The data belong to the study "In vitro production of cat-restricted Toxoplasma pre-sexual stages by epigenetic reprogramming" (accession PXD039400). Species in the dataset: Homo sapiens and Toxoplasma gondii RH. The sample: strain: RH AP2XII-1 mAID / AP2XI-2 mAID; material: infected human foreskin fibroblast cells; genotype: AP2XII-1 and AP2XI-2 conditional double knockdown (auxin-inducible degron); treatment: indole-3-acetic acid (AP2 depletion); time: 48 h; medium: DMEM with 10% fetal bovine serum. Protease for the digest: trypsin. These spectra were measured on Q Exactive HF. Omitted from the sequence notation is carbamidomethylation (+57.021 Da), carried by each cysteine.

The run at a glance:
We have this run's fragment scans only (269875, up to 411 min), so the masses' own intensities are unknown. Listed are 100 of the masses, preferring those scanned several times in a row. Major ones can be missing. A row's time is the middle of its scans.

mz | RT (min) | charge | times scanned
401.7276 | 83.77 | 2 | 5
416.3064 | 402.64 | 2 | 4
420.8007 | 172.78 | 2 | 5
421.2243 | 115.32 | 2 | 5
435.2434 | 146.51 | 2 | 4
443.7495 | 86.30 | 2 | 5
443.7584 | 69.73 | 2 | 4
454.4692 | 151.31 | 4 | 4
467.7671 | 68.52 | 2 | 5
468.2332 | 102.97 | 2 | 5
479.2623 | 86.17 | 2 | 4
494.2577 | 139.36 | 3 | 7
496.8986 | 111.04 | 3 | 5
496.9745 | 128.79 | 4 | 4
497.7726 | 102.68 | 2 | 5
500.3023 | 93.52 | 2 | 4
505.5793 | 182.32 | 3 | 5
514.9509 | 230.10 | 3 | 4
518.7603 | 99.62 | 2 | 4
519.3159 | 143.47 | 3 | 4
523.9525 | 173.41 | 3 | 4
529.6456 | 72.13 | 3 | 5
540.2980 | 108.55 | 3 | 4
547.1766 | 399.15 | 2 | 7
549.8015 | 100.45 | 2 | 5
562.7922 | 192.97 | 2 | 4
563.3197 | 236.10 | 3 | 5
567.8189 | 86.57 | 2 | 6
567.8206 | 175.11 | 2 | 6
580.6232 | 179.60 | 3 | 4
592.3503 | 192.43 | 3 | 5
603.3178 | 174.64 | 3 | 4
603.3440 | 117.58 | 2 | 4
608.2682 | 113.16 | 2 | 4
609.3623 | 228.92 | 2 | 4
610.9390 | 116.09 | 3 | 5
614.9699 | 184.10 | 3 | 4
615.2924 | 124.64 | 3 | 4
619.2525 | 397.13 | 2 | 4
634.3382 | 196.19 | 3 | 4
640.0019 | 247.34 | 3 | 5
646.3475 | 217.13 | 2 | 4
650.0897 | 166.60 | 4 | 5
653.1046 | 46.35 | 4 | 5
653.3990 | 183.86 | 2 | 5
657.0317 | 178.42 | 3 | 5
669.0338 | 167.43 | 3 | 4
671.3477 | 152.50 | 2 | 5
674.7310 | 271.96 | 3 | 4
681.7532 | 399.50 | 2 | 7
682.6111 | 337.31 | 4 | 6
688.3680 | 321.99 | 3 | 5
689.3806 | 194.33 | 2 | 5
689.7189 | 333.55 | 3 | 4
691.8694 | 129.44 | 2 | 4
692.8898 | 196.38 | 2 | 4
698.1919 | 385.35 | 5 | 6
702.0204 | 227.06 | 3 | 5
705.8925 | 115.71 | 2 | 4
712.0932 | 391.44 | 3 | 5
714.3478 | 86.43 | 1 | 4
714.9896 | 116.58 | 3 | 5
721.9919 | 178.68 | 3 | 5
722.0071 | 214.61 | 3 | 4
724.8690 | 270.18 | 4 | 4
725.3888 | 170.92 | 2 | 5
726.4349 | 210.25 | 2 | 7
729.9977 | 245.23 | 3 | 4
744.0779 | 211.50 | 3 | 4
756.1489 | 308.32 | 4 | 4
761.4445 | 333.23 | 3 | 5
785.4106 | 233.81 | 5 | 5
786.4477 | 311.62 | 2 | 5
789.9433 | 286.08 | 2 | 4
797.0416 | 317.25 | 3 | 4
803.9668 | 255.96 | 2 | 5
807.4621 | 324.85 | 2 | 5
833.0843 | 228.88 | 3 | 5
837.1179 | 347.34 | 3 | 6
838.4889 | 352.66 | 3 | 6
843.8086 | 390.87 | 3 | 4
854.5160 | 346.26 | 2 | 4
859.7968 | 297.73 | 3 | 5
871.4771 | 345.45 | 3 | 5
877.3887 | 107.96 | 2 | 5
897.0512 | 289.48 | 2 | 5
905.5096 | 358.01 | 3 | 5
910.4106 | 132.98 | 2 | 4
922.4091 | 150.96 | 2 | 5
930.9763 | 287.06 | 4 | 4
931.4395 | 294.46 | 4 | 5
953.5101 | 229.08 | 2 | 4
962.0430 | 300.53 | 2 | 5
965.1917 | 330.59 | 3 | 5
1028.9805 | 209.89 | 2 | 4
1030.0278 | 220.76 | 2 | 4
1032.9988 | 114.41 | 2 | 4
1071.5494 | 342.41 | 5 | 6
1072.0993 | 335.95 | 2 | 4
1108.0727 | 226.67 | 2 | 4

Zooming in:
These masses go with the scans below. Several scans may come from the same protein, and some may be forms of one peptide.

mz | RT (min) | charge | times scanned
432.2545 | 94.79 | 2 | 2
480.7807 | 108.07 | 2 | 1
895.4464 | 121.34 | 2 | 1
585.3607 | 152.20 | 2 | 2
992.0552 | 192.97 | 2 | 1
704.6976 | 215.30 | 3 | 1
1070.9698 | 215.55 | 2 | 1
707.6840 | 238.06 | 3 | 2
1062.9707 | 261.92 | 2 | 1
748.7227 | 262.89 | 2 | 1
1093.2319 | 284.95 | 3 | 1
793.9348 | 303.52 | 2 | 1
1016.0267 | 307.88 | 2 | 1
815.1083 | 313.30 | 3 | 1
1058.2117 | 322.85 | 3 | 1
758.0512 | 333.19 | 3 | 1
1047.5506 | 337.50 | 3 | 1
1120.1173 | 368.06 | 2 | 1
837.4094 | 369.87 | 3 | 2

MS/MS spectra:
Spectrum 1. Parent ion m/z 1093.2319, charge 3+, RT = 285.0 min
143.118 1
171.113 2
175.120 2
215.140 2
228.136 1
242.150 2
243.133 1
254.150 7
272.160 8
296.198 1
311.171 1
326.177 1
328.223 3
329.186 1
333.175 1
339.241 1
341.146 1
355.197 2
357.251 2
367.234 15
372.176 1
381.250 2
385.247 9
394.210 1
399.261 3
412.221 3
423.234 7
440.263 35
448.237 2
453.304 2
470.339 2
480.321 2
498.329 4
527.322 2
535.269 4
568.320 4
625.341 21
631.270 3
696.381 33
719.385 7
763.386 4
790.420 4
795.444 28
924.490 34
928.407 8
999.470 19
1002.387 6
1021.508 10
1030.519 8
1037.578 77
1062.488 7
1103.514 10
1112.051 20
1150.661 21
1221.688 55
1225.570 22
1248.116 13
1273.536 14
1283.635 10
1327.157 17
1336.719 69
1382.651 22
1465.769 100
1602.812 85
Labelled peaks:
175.120 y1+
440.263 y4+
568.320 y5+
625.341 y6+
696.381 y7+
795.444 y8+
924.490 y9+
1037.578 y10+
1150.661 y11+
1221.688 y12+
1336.719 y13+
1465.769 y14+
1602.812 y15+
1030.519 y19++
1112.051 y20++
171.113 b2+
272.160 b3+
385.247 b4+
498.329 b5+
1327.157 b25++
326.177 y3-NH3+
423.234 y4-NH3+
1021.508 y19-H2O++
1103.514 y20-NH3++
254.150 b3-H2O+
367.234 b4-H2O+
480.321 b5-H2O+
143.118 a2+
357.251 a4+
215.140 int. TL
228.136 int. NL
242.150 int. LQ
243.133 int. LE
328.223 int. TLL
394.210 int. QPPA
Best match: AVTLLQSAASIYDDNLHEDAILEVAGQPPAR
Probability: 99%
Competing matches: none close

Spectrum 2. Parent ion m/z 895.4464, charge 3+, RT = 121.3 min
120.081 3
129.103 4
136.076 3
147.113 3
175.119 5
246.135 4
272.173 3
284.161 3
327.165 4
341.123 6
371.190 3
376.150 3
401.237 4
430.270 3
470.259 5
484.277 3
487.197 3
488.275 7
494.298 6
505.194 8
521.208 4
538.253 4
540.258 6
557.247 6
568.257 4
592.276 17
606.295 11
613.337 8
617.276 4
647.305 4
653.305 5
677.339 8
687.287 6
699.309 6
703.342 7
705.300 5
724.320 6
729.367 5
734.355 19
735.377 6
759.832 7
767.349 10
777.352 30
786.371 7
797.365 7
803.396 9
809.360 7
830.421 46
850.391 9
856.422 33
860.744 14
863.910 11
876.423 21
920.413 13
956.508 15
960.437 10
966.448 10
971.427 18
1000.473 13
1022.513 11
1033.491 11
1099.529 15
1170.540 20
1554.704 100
Labelled peaks:
147.113 y1+
856.422 y8+
1170.540 y11+
1554.704 y15+
129.103 y1-H2O+
327.165 b4-H2O+
401.237 int. SSLL
Best match: GSSLLLQTESLPEGTAQDGDESLHAK at M+1
Probability: 60%
Competing matches: none close

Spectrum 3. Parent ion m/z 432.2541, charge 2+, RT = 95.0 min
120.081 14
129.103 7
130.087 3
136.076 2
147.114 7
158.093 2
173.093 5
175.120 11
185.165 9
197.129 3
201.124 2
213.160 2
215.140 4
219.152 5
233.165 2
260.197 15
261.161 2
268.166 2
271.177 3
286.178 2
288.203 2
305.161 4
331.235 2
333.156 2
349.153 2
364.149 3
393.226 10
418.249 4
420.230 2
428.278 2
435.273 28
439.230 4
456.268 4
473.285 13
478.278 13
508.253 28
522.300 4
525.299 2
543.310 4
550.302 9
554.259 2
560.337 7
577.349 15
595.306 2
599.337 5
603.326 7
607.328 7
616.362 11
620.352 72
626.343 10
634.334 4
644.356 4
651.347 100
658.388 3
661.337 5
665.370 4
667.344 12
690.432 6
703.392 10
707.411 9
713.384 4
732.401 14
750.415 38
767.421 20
Labelled peaks:
175.120 y1+
288.203 y2+
435.273 y3+
550.302 y4+
651.347 y5+
750.415 y6+
213.160 b2+
158.093 y1-NH3+
271.177 y2-NH3+
418.249 y3-NH3+
732.401 y6-H2O+
185.165 a2+
364.149 int. TDF
120.081 Imm-F
Best match: IVTDFLR
Probability: 99%
Competing matches: none close

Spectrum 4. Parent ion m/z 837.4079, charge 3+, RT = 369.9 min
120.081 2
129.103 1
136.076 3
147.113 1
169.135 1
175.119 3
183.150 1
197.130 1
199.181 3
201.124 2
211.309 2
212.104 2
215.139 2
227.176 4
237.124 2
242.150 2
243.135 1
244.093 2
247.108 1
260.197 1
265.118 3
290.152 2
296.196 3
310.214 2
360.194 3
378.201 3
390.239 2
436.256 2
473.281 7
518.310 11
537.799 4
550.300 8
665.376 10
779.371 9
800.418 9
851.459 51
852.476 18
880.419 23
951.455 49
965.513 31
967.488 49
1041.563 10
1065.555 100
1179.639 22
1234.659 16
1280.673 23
Labelled peaks:
175.119 y1+
290.152 y2+
550.300 y4+
779.371 y6+
880.419 y7+
951.455 y8+
1234.659 y11+
244.093 b3+
120.081 Imm-F
136.076 Imm-Y
Best match: AGDYADDLLDNLGLLATNDFLDR
Probability: 90%
Competing matches: none close

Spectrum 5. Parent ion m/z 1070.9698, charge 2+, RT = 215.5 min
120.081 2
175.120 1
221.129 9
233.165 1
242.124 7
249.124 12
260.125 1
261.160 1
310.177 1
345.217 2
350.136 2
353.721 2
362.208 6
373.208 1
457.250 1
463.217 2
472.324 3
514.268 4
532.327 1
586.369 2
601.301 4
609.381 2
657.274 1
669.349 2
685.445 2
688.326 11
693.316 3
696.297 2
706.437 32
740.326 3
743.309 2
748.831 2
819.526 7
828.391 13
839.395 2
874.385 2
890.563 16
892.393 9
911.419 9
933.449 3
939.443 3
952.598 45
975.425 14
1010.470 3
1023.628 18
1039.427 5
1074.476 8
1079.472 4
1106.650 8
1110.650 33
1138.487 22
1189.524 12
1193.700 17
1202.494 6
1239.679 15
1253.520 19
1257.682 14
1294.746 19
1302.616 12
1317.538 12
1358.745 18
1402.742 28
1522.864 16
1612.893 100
Labelled peaks:
310.177 y2+
457.250 y3+
514.268 y4+
601.301 y5+
688.326 y6+
892.393 y8+
1039.427 y9+
1202.494 y10+
1317.538 y11+
249.124 b2+
362.208 b3+
939.443 b8+
828.391 y8-CH4SO+
874.385 y8-H2O+
975.425 y9-CH4SO+
1138.487 y10-CH4SO+
1253.520 y11-CH4SO+
693.316 b6-H2O+
221.129 a2+
120.081 Imm-F
Best match: TFIFSDLDYM[Oxidation]GM[Oxidation]SSGFYK
Probability: 90%
Competing matches: none close

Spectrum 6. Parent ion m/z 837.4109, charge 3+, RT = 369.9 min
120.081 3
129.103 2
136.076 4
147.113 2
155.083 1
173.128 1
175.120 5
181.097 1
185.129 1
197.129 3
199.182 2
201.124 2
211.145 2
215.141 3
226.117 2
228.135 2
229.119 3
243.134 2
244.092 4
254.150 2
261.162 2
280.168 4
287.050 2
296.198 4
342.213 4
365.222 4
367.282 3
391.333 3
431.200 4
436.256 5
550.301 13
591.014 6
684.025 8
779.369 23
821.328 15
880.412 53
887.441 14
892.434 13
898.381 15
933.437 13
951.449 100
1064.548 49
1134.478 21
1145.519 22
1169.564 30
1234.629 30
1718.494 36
The same precursor as scan 4 and at about the same time. Recurring here: scan 4's b3+, y1+, y4+, y6+, y7+ and y8+.
Labelled peaks:
175.120 y1+
550.301 y4+
779.369 y6+
880.412 y7+
951.449 y8+
1064.548 y9+
1234.629 y11+
244.092 b3+
821.328 b8+
933.437 y8-H2O+
185.129 int. LA
201.124 int. DL-CO
228.135 int. NL
229.119 int. DL
261.162 int. FL
120.081 Imm-F
136.076 Imm-Y
Best match: AGDYADDLLDNLGLLATNDFLDR
Probability: 90%
Competing matches: none close

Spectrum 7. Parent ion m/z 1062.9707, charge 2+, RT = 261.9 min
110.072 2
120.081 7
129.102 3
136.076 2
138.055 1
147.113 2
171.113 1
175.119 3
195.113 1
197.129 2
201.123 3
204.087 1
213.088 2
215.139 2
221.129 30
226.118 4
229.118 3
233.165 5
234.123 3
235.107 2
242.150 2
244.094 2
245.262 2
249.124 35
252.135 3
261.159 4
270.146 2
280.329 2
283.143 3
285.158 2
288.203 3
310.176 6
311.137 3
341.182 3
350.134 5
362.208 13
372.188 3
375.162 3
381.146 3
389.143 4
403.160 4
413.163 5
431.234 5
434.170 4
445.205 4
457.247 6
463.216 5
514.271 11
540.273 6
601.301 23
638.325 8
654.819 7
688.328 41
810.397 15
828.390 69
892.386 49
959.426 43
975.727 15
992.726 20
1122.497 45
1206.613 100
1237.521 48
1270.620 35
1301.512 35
Against scan 5, this peptide measures about 16.00 Da lighter. The peaks in common include that scan's b2+, b3+, y2+, y3+, y4+, y5+, y6+ and y8+. Moved by the same mass: that scan's y11+ to 1301.512.
Labelled peaks:
147.113 y1+
310.176 y2+
457.247 y3+
514.271 y4+
601.301 y5+
688.328 y6+
892.386 y8+
1301.512 y11+
249.124 b2+
362.208 b3+
129.102 y1-H2O+
828.390 y8-CH4SO+
959.426 y9-CH4SO+
1122.497 y10-CH4SO+
1237.521 y11-CH4SO+
221.129 a2+
350.134 int. FSD
463.216 int. IFSD
120.081 Imm-F
136.076 Imm-Y
Best match: TFIFSDLDYMGM[Oxidation]SSGFYK
Probability: 95%
Competing matches: none close

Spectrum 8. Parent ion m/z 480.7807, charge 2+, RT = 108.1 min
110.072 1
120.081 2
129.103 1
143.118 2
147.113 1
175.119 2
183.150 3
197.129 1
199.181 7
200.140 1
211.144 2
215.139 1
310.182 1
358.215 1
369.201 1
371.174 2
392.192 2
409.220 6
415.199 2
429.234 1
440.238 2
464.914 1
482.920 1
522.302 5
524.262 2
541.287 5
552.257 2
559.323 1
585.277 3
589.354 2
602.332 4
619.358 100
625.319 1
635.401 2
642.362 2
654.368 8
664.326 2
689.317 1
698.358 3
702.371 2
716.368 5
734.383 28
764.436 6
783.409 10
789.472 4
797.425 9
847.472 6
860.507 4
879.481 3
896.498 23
Labelled peaks:
175.119 y1+
409.220 y3+
522.302 y4+
619.358 y5+
310.182 y5++
734.383 y6+
847.472 y7+
392.192 y3-NH3+
602.332 y5-NH3+
716.368 y6-H2O+
199.181 a2+
183.150 int. PI-CO
211.144 int. PI
358.215 int. PIF
120.081 Imm-F
Best match: IIDPIFSR
Probability: 99%
Competing matches: none close

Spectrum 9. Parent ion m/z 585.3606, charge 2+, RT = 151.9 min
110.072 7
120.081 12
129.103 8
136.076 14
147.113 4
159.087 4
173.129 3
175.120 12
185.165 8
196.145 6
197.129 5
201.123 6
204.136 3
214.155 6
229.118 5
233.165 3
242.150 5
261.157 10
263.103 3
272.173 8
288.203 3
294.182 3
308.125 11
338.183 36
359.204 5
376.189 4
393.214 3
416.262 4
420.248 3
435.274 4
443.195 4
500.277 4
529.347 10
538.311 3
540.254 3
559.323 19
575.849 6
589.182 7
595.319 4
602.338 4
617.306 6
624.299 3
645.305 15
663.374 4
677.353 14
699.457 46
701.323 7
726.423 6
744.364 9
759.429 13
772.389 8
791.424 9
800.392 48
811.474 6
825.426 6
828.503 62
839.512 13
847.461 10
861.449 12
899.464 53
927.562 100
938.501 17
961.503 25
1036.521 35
Labelled peaks:
175.120 y1+
288.203 y2+
416.262 y3+
529.347 y4+
699.457 y6+
828.503 y7+
927.562 y8+
242.150 b2+
811.474 y7-NH3+
214.155 a2+
575.849 prec-H2O++
Best match: QIVEGILQLR at M+1
Probability: 99%
Competing matches: none close

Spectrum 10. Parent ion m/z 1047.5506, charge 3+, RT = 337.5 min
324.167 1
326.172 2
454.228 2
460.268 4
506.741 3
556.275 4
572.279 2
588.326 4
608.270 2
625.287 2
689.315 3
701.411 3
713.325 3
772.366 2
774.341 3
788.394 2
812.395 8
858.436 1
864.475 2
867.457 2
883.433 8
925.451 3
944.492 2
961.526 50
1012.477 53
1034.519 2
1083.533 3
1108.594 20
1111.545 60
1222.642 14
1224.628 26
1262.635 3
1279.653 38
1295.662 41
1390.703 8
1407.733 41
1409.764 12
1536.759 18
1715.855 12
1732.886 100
Labelled peaks:
460.268 y3+
588.326 y4+
701.411 y5+
864.475 y6+
961.526 y7+
1108.594 y8+
1222.642 y9+
1279.653 y10+
1536.759 y12+
1732.886 y14+
324.167 b3+
713.325 b6+
812.395 b7+
883.433 b8+
1012.477 b9+
506.741 b9++
1111.545 b10+
556.275 b10++
1224.628 b11+
1295.662 b12+
867.457 b16++
944.492 y7-NH3+
1262.635 y10-NH3+
1390.703 y11-NH3+
1715.855 y14-NH3+
858.436 y14-NH3++
326.172 int. PVE
454.228 int. PVEQ
689.315 int. PYEVAE
Best match: SVHPYEVAEVIALPVEQGNFPYLQWVR
Probability: 99%
Competing matches: none close

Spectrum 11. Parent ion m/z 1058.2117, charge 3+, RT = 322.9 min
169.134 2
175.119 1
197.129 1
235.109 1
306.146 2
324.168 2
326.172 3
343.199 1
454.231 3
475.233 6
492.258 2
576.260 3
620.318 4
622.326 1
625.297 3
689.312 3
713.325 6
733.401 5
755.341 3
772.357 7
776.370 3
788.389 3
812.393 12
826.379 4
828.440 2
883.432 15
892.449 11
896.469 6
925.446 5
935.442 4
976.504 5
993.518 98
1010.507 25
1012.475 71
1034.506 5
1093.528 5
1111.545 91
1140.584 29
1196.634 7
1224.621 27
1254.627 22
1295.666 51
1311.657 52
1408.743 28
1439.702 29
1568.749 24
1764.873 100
Relative to scan 10, the neutral mass is about 31.98 Da heavier. Recurring here: that scan's b3+, b6+, b7+, b8+, b9+, b10+, b11+ and b12+. Moved by the same mass: that scan's y3+ to 492.258, y4+ to 620.318, y5+ to 733.401, y6+ to 896.469, y7+ to 993.518.
Labelled peaks:
175.119 y1+
492.258 y3+
620.318 y4+
733.401 y5+
896.469 y6+
993.518 y7+
1140.584 y8+
1254.627 y9+
1311.657 y10+
1439.702 y11+
1568.749 y12+
1764.873 y14+
324.168 b3+
713.325 b6+
812.393 b7+
883.432 b8+
1012.475 b9+
1111.545 b10+
1224.621 b11+
1295.666 b12+
1408.743 b13+
475.233 y3-NH3+
776.370 y12-NH3++
1093.528 b10-H2O+
1196.634 a11+
169.134 int. PV-CO
197.129 int. PV
326.172 int. PVE
454.231 int. PVEQ
625.297 int. PVEQGN
689.312 int. PYEVAE
Best match: SVHPYEVAEVIALPVEQGNFPYLQW[Dioxidation]VR
Probability: 85%
Competing matches: none close

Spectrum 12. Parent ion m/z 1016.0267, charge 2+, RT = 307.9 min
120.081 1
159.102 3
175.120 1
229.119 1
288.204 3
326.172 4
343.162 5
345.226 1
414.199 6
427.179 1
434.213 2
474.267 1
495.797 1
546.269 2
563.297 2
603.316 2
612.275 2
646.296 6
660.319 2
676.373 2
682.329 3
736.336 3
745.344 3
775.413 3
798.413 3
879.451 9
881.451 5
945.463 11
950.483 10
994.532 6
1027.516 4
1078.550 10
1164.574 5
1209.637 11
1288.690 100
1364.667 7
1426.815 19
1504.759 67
Labelled peaks:
175.120 y1+
345.226 y3+
474.267 y4+
603.316 y5+
879.451 y7+
950.483 y8+
1078.550 y9+
1288.690 y11+
1504.759 y13+
229.119 b2+
343.162 b3+
414.199 b4+
Best match: DLNALSEPLQAYLEEAVR
Probability: 99%
Competing matches: none close

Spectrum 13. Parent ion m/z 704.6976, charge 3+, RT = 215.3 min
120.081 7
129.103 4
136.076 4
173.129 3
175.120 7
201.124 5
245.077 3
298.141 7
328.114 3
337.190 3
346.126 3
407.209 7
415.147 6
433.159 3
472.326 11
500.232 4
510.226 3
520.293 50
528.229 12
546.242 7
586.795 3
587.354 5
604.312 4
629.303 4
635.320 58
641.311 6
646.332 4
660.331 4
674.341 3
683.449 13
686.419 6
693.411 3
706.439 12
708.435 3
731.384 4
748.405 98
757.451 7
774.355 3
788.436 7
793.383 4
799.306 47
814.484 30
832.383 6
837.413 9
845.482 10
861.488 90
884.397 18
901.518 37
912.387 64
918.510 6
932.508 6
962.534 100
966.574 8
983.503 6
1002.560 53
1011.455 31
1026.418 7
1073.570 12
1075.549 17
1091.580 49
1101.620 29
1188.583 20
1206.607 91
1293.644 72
Labelled peaks:
175.120 y1+
472.326 y4+
587.354 y5+
686.419 y6+
757.451 y7+
814.484 y8+
901.518 y9+
1002.560 y10+
1101.620 y11+
799.306 b7+
912.387 b8+
1011.455 b9+
884.397 a8+
Best match: HICDSEGLVVTSGAVDALLR
Probability: 99%
Competing matches: none close

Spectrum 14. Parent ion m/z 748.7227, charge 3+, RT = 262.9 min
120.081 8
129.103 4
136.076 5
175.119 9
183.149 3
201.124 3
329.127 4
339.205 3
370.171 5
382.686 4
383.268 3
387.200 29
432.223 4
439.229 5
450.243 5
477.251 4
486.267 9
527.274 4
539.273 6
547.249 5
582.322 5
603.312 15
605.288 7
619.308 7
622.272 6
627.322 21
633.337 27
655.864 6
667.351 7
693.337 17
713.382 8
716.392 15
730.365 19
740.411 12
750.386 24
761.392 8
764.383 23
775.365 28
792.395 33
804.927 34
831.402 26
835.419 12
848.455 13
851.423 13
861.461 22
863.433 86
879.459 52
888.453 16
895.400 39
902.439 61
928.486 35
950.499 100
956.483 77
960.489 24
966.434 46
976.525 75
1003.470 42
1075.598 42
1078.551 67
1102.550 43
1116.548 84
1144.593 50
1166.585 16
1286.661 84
Against scan 12, this peptide measures about 213.11 Da heavier. Recurring here: that scan's y1+, y5+, y7+, y8+ and y9+.
Labelled peaks:
175.119 y1+
603.312 y5+
716.392 y6+
879.459 y7+
950.499 y8+
1078.551 y9+
627.322 b6+
740.411 b7+
956.483 b9+
527.274 b10++
861.461 y7-H2O+
928.486 a9+
339.205 int. PLQ
136.076 Imm-Y
Best match: GRDLNALSEPLQAYLEEAVR
Probability: 90%
Competing matches: none close
Further peaks fit a co-eluting peptide: VNVHGEGVALVSIAM[Oxidation]DFVPDR/3 at m/z 747.72, with y3+ 387.200, y4+ 486.267, y5+ 633.337, b7+ 693.337, y7+ 895.400, y8+ 966.434, b10+ 976.525, b11+ 1075.598

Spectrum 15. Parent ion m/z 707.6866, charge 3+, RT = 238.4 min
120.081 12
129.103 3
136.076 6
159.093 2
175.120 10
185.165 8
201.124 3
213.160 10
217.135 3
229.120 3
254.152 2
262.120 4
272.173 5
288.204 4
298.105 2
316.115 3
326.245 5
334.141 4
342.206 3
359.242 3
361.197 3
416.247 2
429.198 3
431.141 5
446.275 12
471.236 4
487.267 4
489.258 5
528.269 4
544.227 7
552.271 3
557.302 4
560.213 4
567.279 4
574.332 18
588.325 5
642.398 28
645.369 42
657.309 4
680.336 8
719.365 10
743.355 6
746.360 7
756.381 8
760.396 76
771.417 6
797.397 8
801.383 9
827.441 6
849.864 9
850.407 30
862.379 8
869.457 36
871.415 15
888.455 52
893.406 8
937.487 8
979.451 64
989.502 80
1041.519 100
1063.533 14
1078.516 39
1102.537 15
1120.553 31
Labelled peaks:
175.120 y1+
288.204 y2+
359.242 y3+
446.275 y4+
574.332 y5+
645.369 y6+
760.396 y7+
888.455 y8+
989.502 y9+
1120.553 y10+
213.160 b2+
326.245 b3+
869.457 b8+
557.302 y5-NH3+
1102.537 y10-H2O+
185.165 a2+
201.124 int. LD-CO
229.120 int. LD
298.105 int. DEA-H2O
316.115 int. DEA
342.206 int. ILD
429.198 int. LDEA
431.141 int. DEAD
Best match: IVILDEADMMTQDAQSALR at M+1
Probability: 99%
Competing matches: none close

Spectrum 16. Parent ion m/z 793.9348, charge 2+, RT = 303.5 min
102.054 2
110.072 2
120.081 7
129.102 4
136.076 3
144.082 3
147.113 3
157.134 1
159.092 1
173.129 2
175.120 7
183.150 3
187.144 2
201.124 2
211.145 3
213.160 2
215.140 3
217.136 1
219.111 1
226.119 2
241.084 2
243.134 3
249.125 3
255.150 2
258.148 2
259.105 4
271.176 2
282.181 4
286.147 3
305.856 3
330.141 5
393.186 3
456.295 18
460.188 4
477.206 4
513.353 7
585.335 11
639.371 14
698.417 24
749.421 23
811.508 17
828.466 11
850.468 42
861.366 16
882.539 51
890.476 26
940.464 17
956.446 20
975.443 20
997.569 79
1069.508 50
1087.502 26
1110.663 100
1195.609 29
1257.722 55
Labelled peaks:
175.120 y1+
456.295 y4+
585.335 y5+
698.417 y6+
811.508 y7+
882.539 y8+
997.569 y9+
1110.663 y10+
1257.722 y11+
259.105 b3+
330.141 b4+
477.206 b5+
271.176 y2-NH3+
460.188 b5-NH3+
215.140 int. LE-CO
219.111 int. AF
243.134 int. LE
282.181 int. PAL
102.054 Imm-E
120.081 Imm-F
Best match: SGNAFLDALLEPALR
Probability: 99%
Competing matches: none close

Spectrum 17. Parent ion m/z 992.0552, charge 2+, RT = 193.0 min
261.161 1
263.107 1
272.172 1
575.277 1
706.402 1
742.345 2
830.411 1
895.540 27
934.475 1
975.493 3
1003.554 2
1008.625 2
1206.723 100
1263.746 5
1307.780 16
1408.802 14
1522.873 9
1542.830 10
Labelled peaks:
272.172 y2+
895.540 y8+
1008.625 y9+
1206.723 y11+
1307.780 y12+
1408.802 y13+
1522.873 y14+
261.161 b2+
575.277 b5+
975.493 b9+
Best match: FLAENTTPTLPSVQLVPR
Probability: 90%
Competing matches: none close

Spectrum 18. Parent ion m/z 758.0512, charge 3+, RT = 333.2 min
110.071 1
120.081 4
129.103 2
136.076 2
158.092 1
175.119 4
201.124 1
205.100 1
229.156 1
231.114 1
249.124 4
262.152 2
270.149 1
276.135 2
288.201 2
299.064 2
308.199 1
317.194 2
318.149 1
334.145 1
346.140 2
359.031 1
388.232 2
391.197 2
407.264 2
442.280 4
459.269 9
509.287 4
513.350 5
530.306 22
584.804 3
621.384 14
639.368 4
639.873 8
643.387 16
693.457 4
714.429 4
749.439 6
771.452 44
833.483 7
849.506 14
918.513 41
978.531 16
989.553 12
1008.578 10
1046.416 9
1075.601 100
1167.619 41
Labelled peaks:
175.119 y1+
317.194 y3+
388.232 y4+
459.269 y5+
530.306 y6+
643.387 y7+
714.429 y8+
771.452 y9+
918.513 y10+
989.553 y11+
158.092 y1-NH3+
346.140 b3-H2O+
249.124 a2+
276.135 int. AFG
120.081 Imm-F
Best match: EFSSSVFQQGVSAFGALAAAAAR
Probability: 90%
Competing matches: none close

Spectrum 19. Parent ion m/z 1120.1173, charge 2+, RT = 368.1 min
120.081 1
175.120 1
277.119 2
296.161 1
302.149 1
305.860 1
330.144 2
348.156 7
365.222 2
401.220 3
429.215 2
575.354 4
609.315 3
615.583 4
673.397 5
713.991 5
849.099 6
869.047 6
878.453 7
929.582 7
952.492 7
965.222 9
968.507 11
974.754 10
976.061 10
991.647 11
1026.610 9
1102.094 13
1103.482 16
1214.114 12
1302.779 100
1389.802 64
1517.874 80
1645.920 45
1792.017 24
Labelled peaks:
175.120 y1+
575.354 y5+
929.582 y8+
1302.779 y11+
1389.802 y12+
1517.874 y14+
1645.920 y15+
277.119 b2+
348.156 b3+
330.144 b3-H2O+
429.215 b4-H2O+
120.081 Imm-F
Best match: EFAVFQGASPYLQLLSLSLR
Probability: 90%
Competing matches: none close

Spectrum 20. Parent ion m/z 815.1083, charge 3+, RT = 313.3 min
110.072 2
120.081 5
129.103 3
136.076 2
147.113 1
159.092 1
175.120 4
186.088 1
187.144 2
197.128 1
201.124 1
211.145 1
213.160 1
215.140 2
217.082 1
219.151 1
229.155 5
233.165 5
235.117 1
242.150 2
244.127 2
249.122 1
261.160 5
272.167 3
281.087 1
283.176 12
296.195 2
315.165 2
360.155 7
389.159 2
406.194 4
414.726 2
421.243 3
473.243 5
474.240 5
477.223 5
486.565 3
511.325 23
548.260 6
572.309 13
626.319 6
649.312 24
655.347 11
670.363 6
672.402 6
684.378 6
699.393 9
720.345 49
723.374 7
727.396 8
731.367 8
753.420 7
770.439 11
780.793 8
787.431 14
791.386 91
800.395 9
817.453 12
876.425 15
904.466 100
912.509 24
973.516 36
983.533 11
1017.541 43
Labelled peaks:
175.120 y1+
406.194 y3+
477.223 y4+
548.260 y5+
649.312 y6+
720.345 y7+
791.386 y8+
904.466 y9+
1017.541 y10+
215.140 b2+
699.393 b6+
770.439 b7+
421.243 b8++
912.509 b9+
389.159 y3-NH3+
197.128 b2-H2O+
753.420 b7-NH3+
187.144 a2+
186.088 int. GQ
201.124 int. LS
217.082 int. SE
242.150 int. QL
244.127 int. KD
315.165 int. AATA
Best match: TLKDQLAAALSEGQLLAATAAACR
Probability: 99%
Competing matches: none close

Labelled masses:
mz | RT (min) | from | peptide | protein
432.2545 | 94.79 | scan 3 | IVTDFLR | Putative replication factor C subunit 2 (B9PVV7)
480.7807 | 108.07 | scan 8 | IIDPIFSR | Putative replication factor C subunit 2 (B9PVV7)
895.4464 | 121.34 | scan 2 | GSSLLLQTESLPEGTAQDGDESLHAK at M+1 (uncertain) | COG4 transport protein middle alpha-helical bundle domain-containing protein (A0A0F7V2R5), if the peptide is right
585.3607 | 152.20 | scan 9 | QIVEGILQLR at M+1 | COG4 transport protein middle alpha-helical bundle domain-containing protein (A0A0F7V2R5)
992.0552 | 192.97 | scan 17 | FLAENTTPTLPSVQLVPR | Uncharacterized protein (A0A0F7UYN1)
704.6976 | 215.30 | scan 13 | HICDSEGLVVTSGAVDALLR | Putative replication factor C subunit 2 (B9PVV7)
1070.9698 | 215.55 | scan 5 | TFIFSDLDYM[Oxidation]GM[Oxidation]SSGFYK | WARS1
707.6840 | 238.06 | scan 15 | IVILDEADMMTQDAQSALR at M+1 | Putative replication factor C subunit 2 (B9PVV7)
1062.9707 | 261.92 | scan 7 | TFIFSDLDYMGM[Oxidation]SSGFYK | WARS1
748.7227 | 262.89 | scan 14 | GRDLNALSEPLQAYLEEAVR | Uncharacterized protein (A0A0F7UYN1)
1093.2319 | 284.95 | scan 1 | AVTLLQSAASIYDDNLHEDAILEVAGQPPAR | Putative replication factor C subunit 2 (B9PVV7)
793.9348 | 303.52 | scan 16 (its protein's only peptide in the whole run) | SGNAFLDALLEPALR | AP2 domain transcription factor AP2XI-4 (B6K9N0) (rests on one peptide)
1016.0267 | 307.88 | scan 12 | DLNALSEPLQAYLEEAVR | Uncharacterized protein (A0A0F7UYN1)
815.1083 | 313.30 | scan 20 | TLKDQLAAALSEGQLLAATAAACR | COG4 transport protein middle alpha-helical bundle domain-containing protein (A0A0F7V2R5)
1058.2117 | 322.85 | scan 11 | SVHPYEVAEVIALPVEQGNFPYLQW[Dioxidation]VR | CUTA
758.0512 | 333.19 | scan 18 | EFSSSVFQQGVSAFGALAAAAAR | COG4 transport protein middle alpha-helical bundle domain-containing protein (A0A0F7V2R5)
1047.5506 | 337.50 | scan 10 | SVHPYEVAEVIALPVEQGNFPYLQWVR | CUTA
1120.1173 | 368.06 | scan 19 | EFAVFQGASPYLQLLSLSLR | Putative replication factor C subunit 2 (B9PVV7)
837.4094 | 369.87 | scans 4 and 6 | AGDYADDLLDNLGLLATNDFLDR | Uncharacterized protein (A0A0F7UYN1)

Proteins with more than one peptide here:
- Scans 1, 3, 8, 13, 15 and 19: 6 peptides of Putative replication factor C subunit 2 (BN1205_060100, B9PVV7, Toxoplasma gondii). These scans cover residues 142-160, 182-189, 209-228, 237-274 and 330-349 of its 357 residues.
- Scans 4, 6, 12, 14 and 17: 4 peptides of Uncharacterized protein (BN1205_020880, A0A0F7UYN1, Toxoplasma gondii). These scans cover residues 301-323 and 520-557 of its 558 residues.
- Scans 9, 18 and 20: 3 peptides of COG4 transport protein middle alpha-helical bundle domain-containing protein (BN1205_063460, A0A0F7V2R5, Toxoplasma gondii). These scans cover residues 131-164 and 1069-1091 of its 1188 residues. Scan 2 may belong here too.